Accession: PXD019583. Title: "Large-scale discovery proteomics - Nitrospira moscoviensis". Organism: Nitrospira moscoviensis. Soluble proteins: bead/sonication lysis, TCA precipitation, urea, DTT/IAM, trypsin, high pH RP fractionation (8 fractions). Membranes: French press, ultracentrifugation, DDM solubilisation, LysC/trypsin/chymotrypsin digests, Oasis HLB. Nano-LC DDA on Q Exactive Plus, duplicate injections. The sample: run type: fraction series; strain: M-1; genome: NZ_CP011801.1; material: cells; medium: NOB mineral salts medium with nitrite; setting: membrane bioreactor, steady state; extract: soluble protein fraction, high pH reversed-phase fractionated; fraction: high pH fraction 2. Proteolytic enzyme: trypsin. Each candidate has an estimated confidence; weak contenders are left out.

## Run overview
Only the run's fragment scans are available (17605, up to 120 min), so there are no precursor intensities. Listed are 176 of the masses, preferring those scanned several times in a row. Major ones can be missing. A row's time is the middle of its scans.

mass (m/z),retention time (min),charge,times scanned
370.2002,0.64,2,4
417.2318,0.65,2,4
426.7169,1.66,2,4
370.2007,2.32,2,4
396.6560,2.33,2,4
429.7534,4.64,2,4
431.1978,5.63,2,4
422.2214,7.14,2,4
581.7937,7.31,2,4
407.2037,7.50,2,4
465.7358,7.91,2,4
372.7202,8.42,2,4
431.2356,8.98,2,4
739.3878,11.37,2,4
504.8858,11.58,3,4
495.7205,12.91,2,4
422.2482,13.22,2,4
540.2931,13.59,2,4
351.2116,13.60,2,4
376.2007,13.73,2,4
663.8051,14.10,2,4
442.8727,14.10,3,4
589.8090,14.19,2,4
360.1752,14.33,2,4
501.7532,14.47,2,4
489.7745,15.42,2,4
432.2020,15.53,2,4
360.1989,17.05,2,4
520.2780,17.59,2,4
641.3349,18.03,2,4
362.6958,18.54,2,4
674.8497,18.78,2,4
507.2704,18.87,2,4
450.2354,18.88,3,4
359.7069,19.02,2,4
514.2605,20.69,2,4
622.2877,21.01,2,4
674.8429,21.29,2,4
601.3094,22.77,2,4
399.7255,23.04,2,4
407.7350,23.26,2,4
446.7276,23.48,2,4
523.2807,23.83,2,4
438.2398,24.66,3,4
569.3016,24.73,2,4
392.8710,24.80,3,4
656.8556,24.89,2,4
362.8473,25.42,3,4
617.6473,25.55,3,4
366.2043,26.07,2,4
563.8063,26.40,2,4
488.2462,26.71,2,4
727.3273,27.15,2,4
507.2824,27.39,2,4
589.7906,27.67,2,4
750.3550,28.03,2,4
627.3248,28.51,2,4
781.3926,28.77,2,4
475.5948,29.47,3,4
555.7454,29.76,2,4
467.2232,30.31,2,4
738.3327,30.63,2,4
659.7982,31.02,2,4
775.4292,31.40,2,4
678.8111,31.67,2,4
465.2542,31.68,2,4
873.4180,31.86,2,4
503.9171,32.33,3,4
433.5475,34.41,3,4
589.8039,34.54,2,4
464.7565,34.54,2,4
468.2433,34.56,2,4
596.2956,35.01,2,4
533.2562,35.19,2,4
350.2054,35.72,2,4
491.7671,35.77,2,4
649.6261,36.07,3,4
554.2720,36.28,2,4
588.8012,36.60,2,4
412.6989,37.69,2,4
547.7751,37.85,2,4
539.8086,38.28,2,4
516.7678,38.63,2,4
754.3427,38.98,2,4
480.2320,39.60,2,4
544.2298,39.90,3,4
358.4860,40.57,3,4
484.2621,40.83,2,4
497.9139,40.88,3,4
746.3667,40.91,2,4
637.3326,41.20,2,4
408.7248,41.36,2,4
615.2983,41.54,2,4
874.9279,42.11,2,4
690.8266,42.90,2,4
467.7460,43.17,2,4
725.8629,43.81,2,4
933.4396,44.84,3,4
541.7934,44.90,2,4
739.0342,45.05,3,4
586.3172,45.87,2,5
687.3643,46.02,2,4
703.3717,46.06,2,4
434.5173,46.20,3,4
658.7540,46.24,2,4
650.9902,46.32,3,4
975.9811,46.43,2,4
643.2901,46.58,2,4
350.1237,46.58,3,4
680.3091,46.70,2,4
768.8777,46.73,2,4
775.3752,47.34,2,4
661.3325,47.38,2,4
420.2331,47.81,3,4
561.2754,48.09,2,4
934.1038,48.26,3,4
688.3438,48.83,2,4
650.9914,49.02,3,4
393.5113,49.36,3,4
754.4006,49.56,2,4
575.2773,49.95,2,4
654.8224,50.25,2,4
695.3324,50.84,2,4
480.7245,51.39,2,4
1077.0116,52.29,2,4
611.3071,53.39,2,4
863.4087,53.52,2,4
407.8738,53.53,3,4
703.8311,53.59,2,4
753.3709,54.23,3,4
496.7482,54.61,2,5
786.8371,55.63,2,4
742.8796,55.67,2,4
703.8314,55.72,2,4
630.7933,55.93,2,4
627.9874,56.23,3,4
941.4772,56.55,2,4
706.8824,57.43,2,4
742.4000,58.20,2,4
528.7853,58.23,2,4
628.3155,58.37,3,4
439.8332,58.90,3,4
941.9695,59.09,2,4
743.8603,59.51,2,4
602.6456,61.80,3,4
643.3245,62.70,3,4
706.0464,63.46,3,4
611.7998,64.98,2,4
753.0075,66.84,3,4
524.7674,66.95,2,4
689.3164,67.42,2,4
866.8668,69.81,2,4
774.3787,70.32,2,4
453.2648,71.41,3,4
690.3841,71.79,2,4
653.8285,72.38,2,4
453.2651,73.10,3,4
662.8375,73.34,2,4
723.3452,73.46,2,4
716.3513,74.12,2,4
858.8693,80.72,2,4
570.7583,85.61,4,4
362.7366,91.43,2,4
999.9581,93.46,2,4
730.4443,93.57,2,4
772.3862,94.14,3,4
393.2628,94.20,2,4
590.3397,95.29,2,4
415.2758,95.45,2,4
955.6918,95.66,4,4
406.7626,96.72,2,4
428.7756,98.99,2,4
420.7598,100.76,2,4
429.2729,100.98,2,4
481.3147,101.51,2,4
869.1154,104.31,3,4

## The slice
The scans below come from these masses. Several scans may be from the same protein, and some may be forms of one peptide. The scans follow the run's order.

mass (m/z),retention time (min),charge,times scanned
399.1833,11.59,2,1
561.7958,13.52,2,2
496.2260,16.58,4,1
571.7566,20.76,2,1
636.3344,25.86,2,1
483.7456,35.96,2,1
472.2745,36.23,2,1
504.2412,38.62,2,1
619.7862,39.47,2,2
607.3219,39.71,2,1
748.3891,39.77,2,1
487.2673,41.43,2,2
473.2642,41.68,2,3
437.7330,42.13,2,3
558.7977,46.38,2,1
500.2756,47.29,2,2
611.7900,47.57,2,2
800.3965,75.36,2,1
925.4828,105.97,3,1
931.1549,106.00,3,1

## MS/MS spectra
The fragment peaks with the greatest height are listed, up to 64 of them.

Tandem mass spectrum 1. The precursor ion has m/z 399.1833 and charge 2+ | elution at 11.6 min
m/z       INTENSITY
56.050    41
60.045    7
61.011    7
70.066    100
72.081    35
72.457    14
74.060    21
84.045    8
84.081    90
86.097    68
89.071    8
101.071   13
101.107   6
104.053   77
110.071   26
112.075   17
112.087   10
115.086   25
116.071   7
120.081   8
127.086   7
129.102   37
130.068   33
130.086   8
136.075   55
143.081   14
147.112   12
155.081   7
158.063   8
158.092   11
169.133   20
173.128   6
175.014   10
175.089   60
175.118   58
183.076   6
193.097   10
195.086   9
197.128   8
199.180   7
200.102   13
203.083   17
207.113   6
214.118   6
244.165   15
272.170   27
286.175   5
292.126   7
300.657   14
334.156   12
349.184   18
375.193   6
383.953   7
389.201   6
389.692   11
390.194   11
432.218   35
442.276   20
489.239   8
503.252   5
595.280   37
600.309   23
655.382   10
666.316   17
Assignments: 175.12 -> y1; 375.19 -> y3; 432.22 -> y4; 595.28 -> y5; 666.32 -> y6; 203.08 -> b2; 158.09 -> y1-17; 175.09 -> a2; 292.13 -> int(AYG); 84.05 -> immonium E-18; 104.05 -> immonium M; 112.09 -> immonium R-17; 136.08 -> immonium Y
Best match: MAYGAER 0.98

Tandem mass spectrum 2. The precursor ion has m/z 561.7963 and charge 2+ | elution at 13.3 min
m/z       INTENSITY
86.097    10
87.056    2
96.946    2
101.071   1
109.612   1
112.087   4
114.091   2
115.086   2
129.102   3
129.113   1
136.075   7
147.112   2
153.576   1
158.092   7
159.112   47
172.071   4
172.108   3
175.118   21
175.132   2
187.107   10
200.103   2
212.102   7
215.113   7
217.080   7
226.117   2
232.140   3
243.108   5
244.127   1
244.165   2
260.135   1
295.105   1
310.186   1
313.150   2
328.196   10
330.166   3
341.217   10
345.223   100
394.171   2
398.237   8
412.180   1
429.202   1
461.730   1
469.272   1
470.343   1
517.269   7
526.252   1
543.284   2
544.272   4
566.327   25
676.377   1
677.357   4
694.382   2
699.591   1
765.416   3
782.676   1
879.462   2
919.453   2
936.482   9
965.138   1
Assignments: 147.11 -> y1; 244.17 -> y2; 341.22 -> y3; 398.24 -> y4; 469.27 -> y5; 566.33 -> y6; 694.38 -> y7; 765.42 -> y8; 879.46 -> y9; 936.48 -> y10; 187.11 -> b2; 244.13 -> b3; 429.20 -> b5; 129.10 -> y1-18; 677.36 -> y7-17; 919.45 -> y10-17; 226.12 -> b3-18; 412.18 -> b5-17; 159.11 -> a2; 243.11 -> int(GNA); 87.06 -> immonium N; 101.07 -> immonium Q
Best match: SVGNAQPAGPPK 0.99

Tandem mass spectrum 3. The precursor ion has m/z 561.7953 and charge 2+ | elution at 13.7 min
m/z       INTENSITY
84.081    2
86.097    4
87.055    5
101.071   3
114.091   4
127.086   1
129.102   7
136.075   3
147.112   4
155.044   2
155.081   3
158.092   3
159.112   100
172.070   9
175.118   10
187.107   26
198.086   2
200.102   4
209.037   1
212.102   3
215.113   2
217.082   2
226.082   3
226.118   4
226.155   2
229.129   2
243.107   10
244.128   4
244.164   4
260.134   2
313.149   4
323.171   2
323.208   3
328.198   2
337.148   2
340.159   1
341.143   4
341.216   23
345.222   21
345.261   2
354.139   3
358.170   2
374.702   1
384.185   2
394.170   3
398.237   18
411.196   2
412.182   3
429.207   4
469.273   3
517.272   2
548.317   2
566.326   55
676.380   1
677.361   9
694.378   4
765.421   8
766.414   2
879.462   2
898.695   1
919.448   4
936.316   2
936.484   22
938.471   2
The same precursor as scan 2 and at about the same time. Shared peaks include that scan's y3, y4, y5, y6, y7, y8, y9 and y10.
Assignments: 147.11 -> y1; 244.16 -> y2; 341.22 -> y3; 398.24 -> y4; 469.27 -> y5; 566.33 -> y6; 694.38 -> y7; 765.42 -> y8; 879.46 -> y9; 936.48 -> y10; 187.11 -> b2; 244.13 -> b3; 358.17 -> b4; 429.21 -> b5; 129.10 -> y1-18; 226.16 -> y2-18; 323.21 -> y3-18; 677.36 -> y7-17; 374.70 -> y8-17^2+; 226.12 -> b3-18; 340.16 -> b4-18; 341.14 -> b4-17; 411.20 -> b5-18; 412.18 -> b5-17; 159.11 -> a2; 127.09 -> int(GP-28); 155.08 -> int(GP); 172.07 -> int(GN); 200.10 -> int(AQ); 243.11 -> int(GNA); 323.17 -> int(PAGP); 84.08 -> immonium K-17; 87.06 -> immonium N; 101.07 -> immonium Q
Best match: SVGNAQPAGPPK 0.99

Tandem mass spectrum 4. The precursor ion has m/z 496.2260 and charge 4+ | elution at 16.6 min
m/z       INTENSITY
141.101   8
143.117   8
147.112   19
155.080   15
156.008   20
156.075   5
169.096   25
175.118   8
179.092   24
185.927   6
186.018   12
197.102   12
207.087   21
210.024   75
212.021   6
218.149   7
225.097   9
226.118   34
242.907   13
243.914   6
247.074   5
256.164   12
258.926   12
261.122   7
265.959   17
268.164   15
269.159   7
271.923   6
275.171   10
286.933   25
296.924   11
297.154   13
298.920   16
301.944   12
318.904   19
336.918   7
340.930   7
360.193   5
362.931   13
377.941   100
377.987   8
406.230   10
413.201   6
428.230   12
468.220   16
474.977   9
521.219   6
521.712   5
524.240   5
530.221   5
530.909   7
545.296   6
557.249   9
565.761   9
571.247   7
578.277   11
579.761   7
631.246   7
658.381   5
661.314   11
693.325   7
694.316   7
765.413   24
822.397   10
Assignments: 147.11 -> y1; 218.15 -> y2; 275.17 -> y3; 578.28 -> y6; 631.25 -> b6; 530.22 -> b10^2+; 579.76 -> b11^2+; 661.31 -> y7-64; 521.22 -> b10-18^2+; 521.71 -> b10-17^2+; 571.25 -> b11-17^2+
Best match: GGSHYEKDGQVVM[Oxidation]SSEGAK 0.90

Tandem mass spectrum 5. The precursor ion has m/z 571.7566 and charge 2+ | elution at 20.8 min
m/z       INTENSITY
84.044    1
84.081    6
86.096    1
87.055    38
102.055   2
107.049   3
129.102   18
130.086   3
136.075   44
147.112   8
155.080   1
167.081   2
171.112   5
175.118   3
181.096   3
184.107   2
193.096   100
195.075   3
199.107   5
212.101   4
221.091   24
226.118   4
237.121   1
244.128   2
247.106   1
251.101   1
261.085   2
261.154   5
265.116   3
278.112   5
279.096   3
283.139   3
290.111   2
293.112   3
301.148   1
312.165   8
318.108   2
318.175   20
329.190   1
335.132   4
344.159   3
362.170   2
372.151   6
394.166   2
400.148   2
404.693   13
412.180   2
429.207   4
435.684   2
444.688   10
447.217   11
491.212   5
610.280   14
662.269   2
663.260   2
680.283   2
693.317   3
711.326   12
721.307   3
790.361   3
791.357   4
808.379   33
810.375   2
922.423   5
Assignments: 147.11 -> y1; 261.15 -> y2; 318.18 -> y3; 447.22 -> y4; 610.28 -> y5; 711.33 -> y6; 808.38 -> y7; 404.69 -> y7^2+; 922.42 -> y8; 221.09 -> b2; 335.13 -> b3; 129.10 -> y1-18; 130.09 -> y1-17; 244.13 -> y2-17; 301.15 -> y3-17; 429.21 -> y4-18; 693.32 -> y6-18; 790.36 -> y7-18; 791.36 -> y7-17; 318.11 -> b3-17; 193.10 -> a2; 171.11 -> int(PT-28); 181.10 -> int(PT-18); 184.11 -> int(NP-28); 199.11 -> int(PT); 212.10 -> int(NP); 237.12 -> int(TY-28); 247.11 -> int(TY-18); 265.12 -> int(TY); 278.11 -> int(YN); 293.11 -> int(YE); 344.16 -> int(PTY-18); 362.17 -> int(PTY); 491.21 -> int(PTYE); 84.04 -> immonium E-18; 84.08 -> immonium K-17; 87.06 -> immonium N; 102.06 -> immonium E; 136.08 -> immonium Y
Best match: GYNPTYEGNK 0.99

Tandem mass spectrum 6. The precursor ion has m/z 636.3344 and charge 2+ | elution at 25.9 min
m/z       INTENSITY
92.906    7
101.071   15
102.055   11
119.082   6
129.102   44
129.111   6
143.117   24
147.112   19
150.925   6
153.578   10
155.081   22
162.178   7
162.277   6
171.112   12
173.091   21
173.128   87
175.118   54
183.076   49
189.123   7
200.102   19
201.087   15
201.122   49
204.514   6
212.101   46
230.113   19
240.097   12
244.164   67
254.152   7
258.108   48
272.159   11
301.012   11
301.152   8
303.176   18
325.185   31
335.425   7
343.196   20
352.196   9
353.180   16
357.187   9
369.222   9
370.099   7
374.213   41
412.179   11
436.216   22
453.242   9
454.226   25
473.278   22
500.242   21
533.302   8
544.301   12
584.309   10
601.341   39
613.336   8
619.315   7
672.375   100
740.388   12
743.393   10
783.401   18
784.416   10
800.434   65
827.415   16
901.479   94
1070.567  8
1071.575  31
Assignments: 175.12 -> y1; 303.18 -> y2; 374.21 -> y3; 473.28 -> y4; 601.34 -> y5; 672.38 -> y6; 800.43 -> y7; 901.48 -> y8; 201.09 -> b2; 258.11 -> b3; 357.19 -> y3-17; 584.31 -> y5-17; 783.40 -> y7-17; 183.08 -> b2-18; 240.10 -> b3-18; 353.18 -> b4-18; 454.23 -> b5-18; 102.06 -> a1; 173.09 -> a2; 230.11 -> a3; 143.12 -> int(GL-28); 171.11 -> int(GL); 200.10 -> int(QA); 272.16 -> int(GLT); 325.19 -> int(LTQ-18); 343.20 -> int(LTQ); 101.07 -> immonium Q
Best match: EAGLTQAQVAQR 0.99

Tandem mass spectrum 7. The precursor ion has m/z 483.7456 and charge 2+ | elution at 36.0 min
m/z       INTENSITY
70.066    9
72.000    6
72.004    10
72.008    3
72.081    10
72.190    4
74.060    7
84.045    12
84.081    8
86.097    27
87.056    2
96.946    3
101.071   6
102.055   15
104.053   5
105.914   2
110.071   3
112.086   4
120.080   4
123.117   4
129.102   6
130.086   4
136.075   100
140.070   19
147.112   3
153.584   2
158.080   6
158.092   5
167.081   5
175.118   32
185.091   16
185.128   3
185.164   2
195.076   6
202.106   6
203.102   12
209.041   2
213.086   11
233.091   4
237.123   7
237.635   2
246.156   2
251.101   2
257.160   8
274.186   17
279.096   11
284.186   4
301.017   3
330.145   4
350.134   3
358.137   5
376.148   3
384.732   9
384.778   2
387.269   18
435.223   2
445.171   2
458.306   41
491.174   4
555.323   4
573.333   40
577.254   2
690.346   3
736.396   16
Assignments: 175.12 -> y1; 274.19 -> y2; 387.27 -> y3; 458.31 -> y4; 573.33 -> y5; 736.40 -> y6; 158.09 -> y1-17; 257.16 -> y2-17; 555.32 -> y5-18; 213.09 -> b2-18; 376.15 -> b3-18; 491.17 -> b4-18; 102.06 -> a1; 203.10 -> a2; 185.13 -> int(AL); 251.10 -> int(YD-28); 279.10 -> int(YD); 350.13 -> int(YDA); 72.08 -> immonium V; 74.06 -> immonium T; 84.05 -> immonium E-18; 86.10 -> immonium L/I; 112.09 -> immonium R-17; 136.08 -> immonium Y
Best match: ETYDALVR 0.99

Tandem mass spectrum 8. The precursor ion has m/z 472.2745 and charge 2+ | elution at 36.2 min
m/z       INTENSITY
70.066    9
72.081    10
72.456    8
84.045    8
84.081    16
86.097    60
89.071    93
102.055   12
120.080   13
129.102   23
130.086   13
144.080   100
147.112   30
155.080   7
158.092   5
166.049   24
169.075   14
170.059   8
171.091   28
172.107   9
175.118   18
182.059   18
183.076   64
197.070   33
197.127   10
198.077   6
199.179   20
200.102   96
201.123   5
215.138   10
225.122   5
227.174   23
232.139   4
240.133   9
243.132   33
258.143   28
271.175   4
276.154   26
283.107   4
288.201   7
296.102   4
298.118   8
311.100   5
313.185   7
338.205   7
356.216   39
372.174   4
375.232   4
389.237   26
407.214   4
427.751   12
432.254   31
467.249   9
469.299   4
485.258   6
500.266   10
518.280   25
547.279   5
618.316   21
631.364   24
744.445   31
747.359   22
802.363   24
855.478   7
Assignments: 147.11 -> y1; 276.15 -> y2; 389.24 -> y3; 518.28 -> y4; 631.36 -> y5; 744.45 -> y6; 200.10 -> b2; 313.19 -> b3; 129.10 -> y1-18; 130.09 -> y1-17; 258.14 -> y2-18; 500.27 -> y4-18; 855.48 -> y7-17; 427.75 -> y7-18^2+; 183.08 -> b2-17; 172.11 -> a2; 338.21 -> int(LIE-18); 356.22 -> int(LIE); 372.17 -> int(EIE); 469.30 -> int(LIEI); 485.26 -> int(IEIE); 84.05 -> immonium E-18; 84.08 -> immonium K-17; 86.10 -> immonium L/I; 102.06 -> immonium E
Best match: AQLIEIEK 0.99

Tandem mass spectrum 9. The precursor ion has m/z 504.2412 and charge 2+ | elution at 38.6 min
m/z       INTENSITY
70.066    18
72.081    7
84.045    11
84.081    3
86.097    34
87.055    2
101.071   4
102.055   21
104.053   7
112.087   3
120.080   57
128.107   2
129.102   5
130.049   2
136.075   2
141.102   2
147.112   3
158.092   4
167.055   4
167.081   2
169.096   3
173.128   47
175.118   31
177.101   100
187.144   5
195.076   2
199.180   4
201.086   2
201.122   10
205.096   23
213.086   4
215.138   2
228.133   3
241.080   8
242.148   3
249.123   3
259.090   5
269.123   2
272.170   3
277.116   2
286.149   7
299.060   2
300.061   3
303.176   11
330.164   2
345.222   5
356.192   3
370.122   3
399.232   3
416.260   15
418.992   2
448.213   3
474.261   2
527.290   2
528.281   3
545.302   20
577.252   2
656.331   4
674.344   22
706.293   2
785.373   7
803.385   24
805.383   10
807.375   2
Assignments: 175.12 -> y1; 303.18 -> y2; 416.26 -> y3; 545.30 -> y4; 674.34 -> y5; 803.39 -> y6; 205.10 -> b2; 158.09 -> y1-17; 286.15 -> y2-17; 399.23 -> y3-17; 527.29 -> y4-18; 656.33 -> y5-18; 785.37 -> y6-18; 177.10 -> a2; 241.08 -> int(EE-18); 242.15 -> int(LQ); 249.12 -> int(FE-28); 259.09 -> int(EE); 277.12 -> int(FE); 84.05 -> immonium E-18; 86.10 -> immonium L/I; 101.07 -> immonium Q; 102.06 -> immonium E; 112.09 -> immonium R-17; 120.08 -> immonium F
Best match: GFEEELQR 0.99
Probably mixed in: VQQFMPAEEGSER [z=3] - 228.13 -> b2; 356.19 -> b3; 448.21 -> y4; 577.25 -> y5; 706.29 -> y6

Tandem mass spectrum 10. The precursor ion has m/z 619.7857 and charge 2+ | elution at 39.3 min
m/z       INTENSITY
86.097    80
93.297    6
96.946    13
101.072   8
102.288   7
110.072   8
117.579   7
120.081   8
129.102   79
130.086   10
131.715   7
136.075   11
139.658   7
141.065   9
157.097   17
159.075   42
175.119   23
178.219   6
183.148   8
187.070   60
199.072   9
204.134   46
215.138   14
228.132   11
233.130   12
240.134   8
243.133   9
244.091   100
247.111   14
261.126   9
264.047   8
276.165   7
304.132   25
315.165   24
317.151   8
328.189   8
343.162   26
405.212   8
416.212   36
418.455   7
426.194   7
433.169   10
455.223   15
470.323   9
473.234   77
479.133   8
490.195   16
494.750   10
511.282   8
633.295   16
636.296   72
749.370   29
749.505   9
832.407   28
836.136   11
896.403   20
Assignments: 204.13 -> y2; 416.21 -> y4; 473.23 -> y5; 636.30 -> y6; 749.37 -> y7; 896.40 -> y8; 187.07 -> b2; 244.09 -> b3; 343.16 -> b4; 490.20 -> b5; 129.10 -> y1-18; 130.09 -> y1-17; 455.22 -> y5-18; 426.19 -> b5-64; 159.08 -> a2; 315.17 -> a4; 157.10 -> int(GV); 228.13 -> int(AGV); 233.13 -> int(M[Oxidation]I-28); 247.11 -> int(VM[Oxidation]); 261.13 -> int(M[Oxidation]I); 304.13 -> int(GVM[Oxidation]); 433.17 -> int(YGPD); 86.10 -> immonium L/I; 136.08 -> immonium Y
Best match: DAGVM[Oxidation]IYGPDGK 0.99

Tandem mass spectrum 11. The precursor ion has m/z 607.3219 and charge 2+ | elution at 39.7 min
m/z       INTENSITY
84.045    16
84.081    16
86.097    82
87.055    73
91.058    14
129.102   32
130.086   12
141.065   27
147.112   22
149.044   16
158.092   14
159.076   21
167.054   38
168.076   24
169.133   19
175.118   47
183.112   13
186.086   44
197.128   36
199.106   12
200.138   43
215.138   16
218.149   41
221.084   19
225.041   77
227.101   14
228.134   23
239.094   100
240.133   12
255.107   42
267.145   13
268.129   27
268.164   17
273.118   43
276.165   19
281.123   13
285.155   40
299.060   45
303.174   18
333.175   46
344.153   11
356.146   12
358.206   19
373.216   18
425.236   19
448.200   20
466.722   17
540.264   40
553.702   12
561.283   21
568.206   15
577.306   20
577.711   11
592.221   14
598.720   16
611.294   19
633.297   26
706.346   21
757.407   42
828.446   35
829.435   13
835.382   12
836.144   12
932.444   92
Assignments: 147.11 -> y1; 218.15 -> y2; 333.18 -> y3; 448.20 -> y4; 561.28 -> y5; 757.41 -> y7; 828.45 -> y8; 159.08 -> b2; 273.12 -> b3; 129.10 -> y1-18; 130.09 -> y1-17; 200.14 -> y2-18; 141.07 -> b2-18; 255.11 -> b3-18; 268.16 -> int(APV); 425.24 -> int(PVLD); 540.26 -> int(PVLDN[Deamidated]); 84.08 -> immonium K-17; 86.10 -> immonium L/I; 87.06 -> immonium N
Best match: GTNIAPVLDN[Deamidated]AK 0.99

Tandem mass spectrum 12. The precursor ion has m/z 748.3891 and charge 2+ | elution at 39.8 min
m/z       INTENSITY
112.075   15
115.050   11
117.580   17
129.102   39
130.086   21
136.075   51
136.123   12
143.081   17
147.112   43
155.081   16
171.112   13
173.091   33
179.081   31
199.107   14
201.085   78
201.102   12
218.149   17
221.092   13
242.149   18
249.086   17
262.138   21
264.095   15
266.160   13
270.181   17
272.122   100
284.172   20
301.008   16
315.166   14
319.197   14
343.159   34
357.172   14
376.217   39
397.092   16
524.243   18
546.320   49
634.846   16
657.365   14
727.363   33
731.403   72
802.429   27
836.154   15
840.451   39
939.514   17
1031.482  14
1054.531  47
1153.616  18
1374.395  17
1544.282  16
Assignments: 147.11 -> y1; 284.17 -> y2; 727.36 -> y6; 840.45 -> y7; 939.51 -> y8; 1153.62 -> y10; 201.09 -> b2; 272.12 -> b3; 343.16 -> b4; 129.10 -> y1-18; 130.09 -> y1-17; 266.16 -> y2-18; 524.24 -> y4-17; 173.09 -> a2; 315.17 -> a4; 242.15 -> int(AAV); 357.17 -> int(VQE)
Best match: AEAAVDVLSVQEHK 0.99

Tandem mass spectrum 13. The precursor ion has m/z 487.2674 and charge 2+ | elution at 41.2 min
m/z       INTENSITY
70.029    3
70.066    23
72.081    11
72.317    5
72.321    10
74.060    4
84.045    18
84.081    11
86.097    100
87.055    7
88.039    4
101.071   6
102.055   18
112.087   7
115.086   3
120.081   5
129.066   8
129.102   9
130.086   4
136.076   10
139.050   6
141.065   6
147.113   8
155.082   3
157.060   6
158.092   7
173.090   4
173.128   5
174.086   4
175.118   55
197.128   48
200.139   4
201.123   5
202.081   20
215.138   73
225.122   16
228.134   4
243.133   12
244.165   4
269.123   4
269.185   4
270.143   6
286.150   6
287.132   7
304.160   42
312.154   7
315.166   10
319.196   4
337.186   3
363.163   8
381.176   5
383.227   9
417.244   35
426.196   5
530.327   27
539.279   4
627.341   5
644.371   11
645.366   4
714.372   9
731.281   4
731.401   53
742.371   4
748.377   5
Assignments: 175.12 -> y1; 304.16 -> y2; 417.24 -> y3; 530.33 -> y4; 644.37 -> y5; 731.40 -> y6; 243.13 -> b2; 158.09 -> y1-17; 286.15 -> y2-18; 287.13 -> y2-17; 627.34 -> y5-17; 714.37 -> y6-17; 225.12 -> b2-18; 312.15 -> b3-18; 426.20 -> b4-18; 539.28 -> b5-18; 102.06 -> a1; 215.14 -> a2; 173.13 -> int(LS-28); 174.09 -> int(SN-28); 200.14 -> int(NL-28); 201.12 -> int(LS); 202.08 -> int(SN); 228.13 -> int(NL); 315.17 -> int(LSN); 84.05 -> immonium E-18; 86.10 -> immonium L/I; 87.06 -> immonium N; 112.09 -> immonium R-17
Best match: ELSNLIER 0.99

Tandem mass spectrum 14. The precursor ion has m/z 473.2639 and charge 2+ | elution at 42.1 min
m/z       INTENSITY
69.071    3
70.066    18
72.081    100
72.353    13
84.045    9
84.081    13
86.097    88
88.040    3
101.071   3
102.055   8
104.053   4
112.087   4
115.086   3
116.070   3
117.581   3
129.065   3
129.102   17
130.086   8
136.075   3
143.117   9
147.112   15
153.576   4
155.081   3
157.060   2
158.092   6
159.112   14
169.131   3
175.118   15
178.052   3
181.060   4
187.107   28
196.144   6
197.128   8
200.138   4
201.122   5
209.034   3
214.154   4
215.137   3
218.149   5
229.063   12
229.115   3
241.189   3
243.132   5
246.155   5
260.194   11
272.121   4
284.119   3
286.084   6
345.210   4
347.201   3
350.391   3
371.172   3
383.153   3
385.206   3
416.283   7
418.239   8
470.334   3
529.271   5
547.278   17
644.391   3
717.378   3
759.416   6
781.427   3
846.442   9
Assignments: 147.11 -> y1; 260.19 -> y2; 416.28 -> y4; 644.39 -> y6; 759.42 -> y7; 846.44 -> y8; 187.11 -> b2; 129.10 -> y1-18; 130.09 -> y1-17; 284.12 -> b3-18; 159.11 -> a2; 201.12 -> int(DL-28); 229.12 -> int(DL); 272.12 -> int(DGV); 385.21 -> int(LDGV); 72.08 -> immonium V; 84.08 -> immonium K-17; 86.10 -> immonium L/I; 88.04 -> immonium D
Best match: VSDLDGVLK 0.99

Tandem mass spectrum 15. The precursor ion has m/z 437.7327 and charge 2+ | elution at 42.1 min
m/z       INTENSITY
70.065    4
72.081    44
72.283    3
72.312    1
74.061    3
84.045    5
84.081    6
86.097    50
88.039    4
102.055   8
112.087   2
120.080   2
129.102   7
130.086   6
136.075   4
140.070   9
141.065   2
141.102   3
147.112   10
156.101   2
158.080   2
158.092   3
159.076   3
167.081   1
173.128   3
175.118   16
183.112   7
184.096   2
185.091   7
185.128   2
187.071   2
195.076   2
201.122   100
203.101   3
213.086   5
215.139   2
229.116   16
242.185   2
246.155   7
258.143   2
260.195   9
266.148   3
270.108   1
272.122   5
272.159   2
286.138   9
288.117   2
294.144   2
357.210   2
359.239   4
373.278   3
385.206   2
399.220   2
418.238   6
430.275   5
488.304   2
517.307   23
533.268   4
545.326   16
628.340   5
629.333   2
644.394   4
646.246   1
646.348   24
Assignments: 175.12 -> y1; 246.16 -> y2; 359.24 -> y3; 430.28 -> y4; 517.31 -> y5; 646.35 -> y6; 229.12 -> b2; 158.09 -> y1-17; 628.34 -> y6-18; 88.04 -> a1; 201.12 -> a2; 141.07 -> int(SA-18); 159.08 -> int(SA); 185.13 -> int(AL); 270.11 -> int(ESA-18); 272.16 -> int(SAL); 288.12 -> int(ESA); 84.05 -> immonium E-18; 86.10 -> immonium L/I; 102.06 -> immonium E; 112.09 -> immonium R-17
Best match: DLESALAR 0.99

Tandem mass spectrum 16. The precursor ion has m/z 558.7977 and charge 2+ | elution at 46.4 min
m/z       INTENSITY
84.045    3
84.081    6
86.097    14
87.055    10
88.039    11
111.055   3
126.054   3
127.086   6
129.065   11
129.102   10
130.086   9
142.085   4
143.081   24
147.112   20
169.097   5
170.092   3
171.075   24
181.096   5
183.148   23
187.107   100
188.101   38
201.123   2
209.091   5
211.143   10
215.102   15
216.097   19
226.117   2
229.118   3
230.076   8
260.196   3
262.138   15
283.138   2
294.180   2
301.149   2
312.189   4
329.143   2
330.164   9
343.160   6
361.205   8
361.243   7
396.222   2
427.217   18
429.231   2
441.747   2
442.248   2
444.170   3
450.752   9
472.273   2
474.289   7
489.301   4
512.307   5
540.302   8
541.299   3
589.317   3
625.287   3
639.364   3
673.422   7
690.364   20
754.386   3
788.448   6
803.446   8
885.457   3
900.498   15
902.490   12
Assignments: 147.11 -> y1; 260.20 -> y2; 361.24 -> y3; 489.30 -> y4; 673.42 -> y6; 788.45 -> y7; 902.49 -> y8; 215.10 -> b2; 329.14 -> b3; 444.17 -> b4; 129.10 -> y1-18; 130.09 -> y1-17; 472.27 -> y4-17; 885.46 -> y8-17; 88.04 -> a1; 187.11 -> a2; 301.15 -> a3; 343.16 -> int(NDL); 84.05 -> immonium Q-17; 84.08 -> immonium K-17; 86.10 -> immonium L/I; 87.06 -> immonium N
Best match: DVNDLAQTIK 0.99
Probably mixed in: NTPLTDIVDK [z=2] - 216.10 -> b2; 262.14 -> y2; 361.21 -> y3; 474.29 -> y4; 589.32 -> y5; 690.36 -> y6; 803.45 -> y7; 900.50 -> y8

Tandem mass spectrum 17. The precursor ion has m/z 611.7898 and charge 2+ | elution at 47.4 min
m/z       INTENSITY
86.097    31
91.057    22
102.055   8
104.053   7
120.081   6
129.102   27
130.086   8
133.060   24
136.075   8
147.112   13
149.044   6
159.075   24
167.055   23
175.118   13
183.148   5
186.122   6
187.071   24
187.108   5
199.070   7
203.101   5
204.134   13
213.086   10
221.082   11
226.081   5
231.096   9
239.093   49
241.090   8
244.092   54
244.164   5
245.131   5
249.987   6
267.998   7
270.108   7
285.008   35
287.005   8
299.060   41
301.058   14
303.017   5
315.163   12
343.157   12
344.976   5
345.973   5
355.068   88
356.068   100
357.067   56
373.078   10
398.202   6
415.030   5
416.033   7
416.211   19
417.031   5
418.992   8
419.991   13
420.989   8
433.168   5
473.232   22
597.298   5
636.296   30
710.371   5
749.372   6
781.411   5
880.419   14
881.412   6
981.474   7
Compared with scan 10, this peptide measures about 15.99 Da lighter. The peaks in common include that scan's b2, b3, b4, y2, y4, y5, y6 and y7. Shifted by that mass: that scan's y8 to 880.42.
Assignments: 147.11 -> y1; 204.13 -> y2; 416.21 -> y4; 473.23 -> y5; 636.30 -> y6; 749.37 -> y7; 880.42 -> y8; 187.07 -> b2; 244.09 -> b3; 343.16 -> b4; 129.10 -> y1-18; 130.09 -> y1-17; 186.12 -> y2-18; 187.11 -> y2-17; 398.20 -> y4-18; 226.08 -> b3-18; 159.08 -> a2; 315.16 -> a4; 270.11 -> int(GPD); 433.17 -> int(YGPD); 86.10 -> immonium L/I; 104.05 -> immonium M; 136.08 -> immonium Y
Best match: DAGVMIYGPDGK 0.99

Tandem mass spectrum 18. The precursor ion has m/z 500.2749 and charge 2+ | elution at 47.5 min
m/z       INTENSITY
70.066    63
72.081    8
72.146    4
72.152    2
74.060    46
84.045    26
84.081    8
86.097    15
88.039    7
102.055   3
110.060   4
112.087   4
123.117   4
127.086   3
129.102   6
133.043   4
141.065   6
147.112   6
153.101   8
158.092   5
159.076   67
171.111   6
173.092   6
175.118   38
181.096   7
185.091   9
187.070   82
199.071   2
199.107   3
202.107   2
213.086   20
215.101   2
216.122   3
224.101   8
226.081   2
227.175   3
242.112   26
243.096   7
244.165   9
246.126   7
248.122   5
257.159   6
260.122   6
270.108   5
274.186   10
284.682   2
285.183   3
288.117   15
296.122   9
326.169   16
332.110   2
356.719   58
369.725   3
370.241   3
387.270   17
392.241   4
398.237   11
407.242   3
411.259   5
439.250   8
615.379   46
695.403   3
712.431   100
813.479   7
Assignments: 175.12 -> y1; 274.19 -> y2; 387.27 -> y3; 615.38 -> y5; 712.43 -> y6; 356.72 -> y6^2+; 813.48 -> y7; 407.24 -> y7^2+; 187.07 -> b2; 288.12 -> b3; 158.09 -> y1-17; 257.16 -> y2-17; 370.24 -> y3-17; 695.40 -> y6-17; 398.24 -> y7-18^2+; 270.11 -> b3-18; 88.04 -> a1; 159.08 -> a2; 260.12 -> a3; 171.11 -> int(TP-28); 173.09 -> int(AT); 181.10 -> int(TP-18); 185.09 -> int(PD-28); 199.11 -> int(TP); 213.09 -> int(PD); 227.18 -> int(LL); 326.17 -> int(PDL); 439.25 -> int(PDLL); 70.07 -> immonium P; 72.08 -> immonium V; 74.06 -> immonium T; 86.10 -> immonium L/I; 112.09 -> immonium R-17
Best match: DATPDLLVR 0.99

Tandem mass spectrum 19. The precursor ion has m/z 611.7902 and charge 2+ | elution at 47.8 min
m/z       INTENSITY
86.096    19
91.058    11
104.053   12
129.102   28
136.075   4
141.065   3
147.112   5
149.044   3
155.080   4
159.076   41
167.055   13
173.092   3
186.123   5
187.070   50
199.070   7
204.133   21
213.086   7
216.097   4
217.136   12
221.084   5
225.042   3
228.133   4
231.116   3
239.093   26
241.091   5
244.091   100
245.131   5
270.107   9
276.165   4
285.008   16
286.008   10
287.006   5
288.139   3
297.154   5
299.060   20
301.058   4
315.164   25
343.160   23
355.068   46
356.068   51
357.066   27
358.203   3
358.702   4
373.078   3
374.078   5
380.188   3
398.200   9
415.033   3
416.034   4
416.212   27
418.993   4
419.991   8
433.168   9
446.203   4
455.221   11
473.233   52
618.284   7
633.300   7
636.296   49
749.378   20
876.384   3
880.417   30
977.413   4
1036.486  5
Same precursor as scan 17 and at about the same time. Shared peaks include that scan's b4, y1, y2, y4, y5, y6, y7 and y8.
Assignments: 147.11 -> y1; 204.13 -> y2; 416.21 -> y4; 473.23 -> y5; 636.30 -> y6; 749.38 -> y7; 880.42 -> y8; 187.07 -> b2; 244.09 -> b3; 343.16 -> b4; 129.10 -> y1-18; 186.12 -> y2-18; 398.20 -> y4-18; 455.22 -> y5-18; 618.28 -> y6-18; 159.08 -> a2; 216.10 -> a3; 315.16 -> a4; 155.08 -> int(GP); 213.09 -> int(PD); 217.14 -> int(MI-28); 228.13 -> int(AGV); 231.12 -> int(VM); 245.13 -> int(MI); 270.11 -> int(GPD); 288.14 -> int(GVM); 433.17 -> int(YGPD); 86.10 -> immonium L/I; 104.05 -> immonium M; 136.08 -> immonium Y
Best match: DAGVMIYGPDGK 0.99

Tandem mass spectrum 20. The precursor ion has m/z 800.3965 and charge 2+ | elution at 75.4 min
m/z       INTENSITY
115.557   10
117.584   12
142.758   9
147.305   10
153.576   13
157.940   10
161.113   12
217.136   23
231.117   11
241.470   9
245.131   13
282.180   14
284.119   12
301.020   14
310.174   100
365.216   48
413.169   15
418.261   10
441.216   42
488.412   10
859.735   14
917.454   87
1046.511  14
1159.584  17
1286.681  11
Assignments: 418.26 -> y4; 917.45 -> y9; 1046.51 -> y10; 1159.58 -> y11; 310.17 -> b3; 441.22 -> b4; 282.18 -> a3; 217.14 -> int(ML-28); 231.12 -> int(VM); 245.13 -> int(ML); 413.17 -> int(EPDA)
Best match: [Gln->pyro-Glu]-QVVMLEPDAESTAVK 0.90

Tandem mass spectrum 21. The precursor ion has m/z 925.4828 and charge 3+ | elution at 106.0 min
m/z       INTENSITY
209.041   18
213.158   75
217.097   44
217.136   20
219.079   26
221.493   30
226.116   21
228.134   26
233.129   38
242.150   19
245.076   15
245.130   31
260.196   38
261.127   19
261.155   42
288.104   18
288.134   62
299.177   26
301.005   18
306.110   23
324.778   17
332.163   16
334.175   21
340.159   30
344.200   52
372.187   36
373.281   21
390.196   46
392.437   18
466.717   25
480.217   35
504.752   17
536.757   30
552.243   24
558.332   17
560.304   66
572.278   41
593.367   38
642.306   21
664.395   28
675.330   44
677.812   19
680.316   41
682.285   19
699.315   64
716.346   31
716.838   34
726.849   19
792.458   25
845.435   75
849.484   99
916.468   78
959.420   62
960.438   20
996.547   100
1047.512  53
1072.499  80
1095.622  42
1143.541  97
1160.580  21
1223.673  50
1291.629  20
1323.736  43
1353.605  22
Assignments: 260.20 -> y2; 373.28 -> y3; 593.37 -> y5; 664.40 -> y6; 792.46 -> y8; 849.48 -> y9; 996.55 -> y10; 1095.62 -> y11; 1223.67 -> y13; 213.16 -> b2; 344.20 -> b3; 558.33 -> b5; 1353.61 -> b12; 228.13 -> int(VGA); 334.18 -> int(GYL)
Best match: VLMLTSYTDEEAVVGAVFGGAAGYLLK 0.90

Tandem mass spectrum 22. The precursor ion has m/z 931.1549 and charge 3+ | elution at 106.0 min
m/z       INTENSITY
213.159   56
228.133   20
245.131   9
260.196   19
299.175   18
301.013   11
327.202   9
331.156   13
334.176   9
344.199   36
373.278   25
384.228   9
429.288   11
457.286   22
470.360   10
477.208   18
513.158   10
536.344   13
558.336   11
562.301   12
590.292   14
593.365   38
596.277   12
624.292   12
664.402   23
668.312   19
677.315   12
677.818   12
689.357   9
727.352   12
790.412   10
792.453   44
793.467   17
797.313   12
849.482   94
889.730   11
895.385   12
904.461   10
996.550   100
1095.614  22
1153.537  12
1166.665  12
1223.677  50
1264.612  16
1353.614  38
Assignments: 260.20 -> y2; 373.28 -> y3; 536.34 -> y4; 593.37 -> y5; 664.40 -> y6; 792.45 -> y8; 849.48 -> y9; 996.55 -> y10; 1095.61 -> y11; 1166.67 -> y12; 1223.68 -> y13; 213.16 -> b2; 228.13 -> int(VGA); 327.20 -> int(AVVG); 334.18 -> int(GYL)
Best match: VLM[Oxidation]LTSYTDEEAVVGAVFGGAAGYLLK via the M+1 peak 0.90

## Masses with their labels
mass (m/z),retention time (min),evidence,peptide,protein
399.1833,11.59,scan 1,MAYGAER,C-methyltransferase (A0A0K2GGB2)
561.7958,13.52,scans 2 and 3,SVGNAQPAGPPK,TonB C-terminal domain-containing protein (A0A0K2GJ92)
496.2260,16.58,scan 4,GGSHYEKDGQVVM[Oxidation]SSEGAK,Lipoprotein (A0A0K2GBS1)
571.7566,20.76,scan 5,GYNPTYEGNK,ilvI
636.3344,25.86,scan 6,EAGLTQAQVAQR,HTH cro/C1-type domain-containing protein (A0A0K2GAA3)
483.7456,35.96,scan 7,ETYDALVR,C-methyltransferase (A0A0K2GGB2)
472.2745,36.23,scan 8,AQLIEIEK,TonB C-terminal domain-containing protein (A0A0K2GJ92)
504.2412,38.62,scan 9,GFEEELQR,HTH cro/C1-type domain-containing protein (A0A0K2GAA3)
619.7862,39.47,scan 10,DAGVM[Oxidation]IYGPDGK,Lipoprotein (A0A0K2GBS1)
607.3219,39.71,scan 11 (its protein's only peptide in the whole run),GTNIAPVLDN[Deamidated]AK,metF (rests on one peptide)
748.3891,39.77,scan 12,AEAAVDVLSVQEHK,devR
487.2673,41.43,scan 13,ELSNLIER,atoC
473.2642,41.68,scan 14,VSDLDGVLK,ilvI
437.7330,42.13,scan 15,DLESALAR,Peptidase C14 caspase domain-containing protein (A0A0K2GGK9)
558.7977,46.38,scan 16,DVNDLAQTIK,ilvI
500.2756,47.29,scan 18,DATPDLLVR,Peptidase C14 caspase domain-containing protein (A0A0K2GGK9)
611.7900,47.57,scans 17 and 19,DAGVMIYGPDGK,Lipoprotein (A0A0K2GBS1)
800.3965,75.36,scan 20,[Gln->pyro-Glu]-QVVMLEPDAESTAVK,TonB C-terminal domain-containing protein (A0A0K2GJ92)
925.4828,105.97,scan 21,VLMLTSYTDEEAVVGAVFGGAAGYLLK,devR
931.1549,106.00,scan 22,VLM[Oxidation]LTSYTDEEAVVGAVFGGAAGYLLK via the M+1 peak,devR

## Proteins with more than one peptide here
- Scans 1 and 7: 2 peptides of C-methyltransferase (NITMOv2_3502, A0A0K2GGB2). These scans cover residues 164-170 and 299-306 of its 425 residues.
- Scans 2, 3, 8 and 20: 3 peptides of TonB C-terminal domain-containing protein (NITMOv2_4545, A0A0K2GJ92). These scans cover residues 100-114, 260-267 and 319-330 of its 337 residues.
- Scans 4, 10, 17 and 19: 2 peptides of Lipoprotein (NITMOv2_1899, A0A0K2GBS1). These scans cover residues 59-70 and 129-147 of its 199 residues.
- Scans 5, 14 and 16: 3 peptides of Acetolactate synthase (ilvI, A0A0K2G8J7). These scans cover residues 133-142, 181-190 and 520-528 of its 591 residues.
- Scans 6 and 9: 2 peptides of HTH cro/C1-type domain-containing protein (NITMOv2_1377, A0A0K2GAA3). These scans cover residues 25-32 and 45-56 of its 105 residues.
- Scans 12, 21 and 22: 2 peptides of Transcriptional regulatory protein DevR (DosR) (devR, A0A0K2GH63). These scans cover residues 85-111 and 152-165 of its 219 residues.
- Scans 15 and 18: 2 peptides of Peptidase C14 caspase domain-containing protein (NITMOv2_3684, A0A0K2GGK9). These scans cover residues 105-113 and 488-495 of its 630 residues.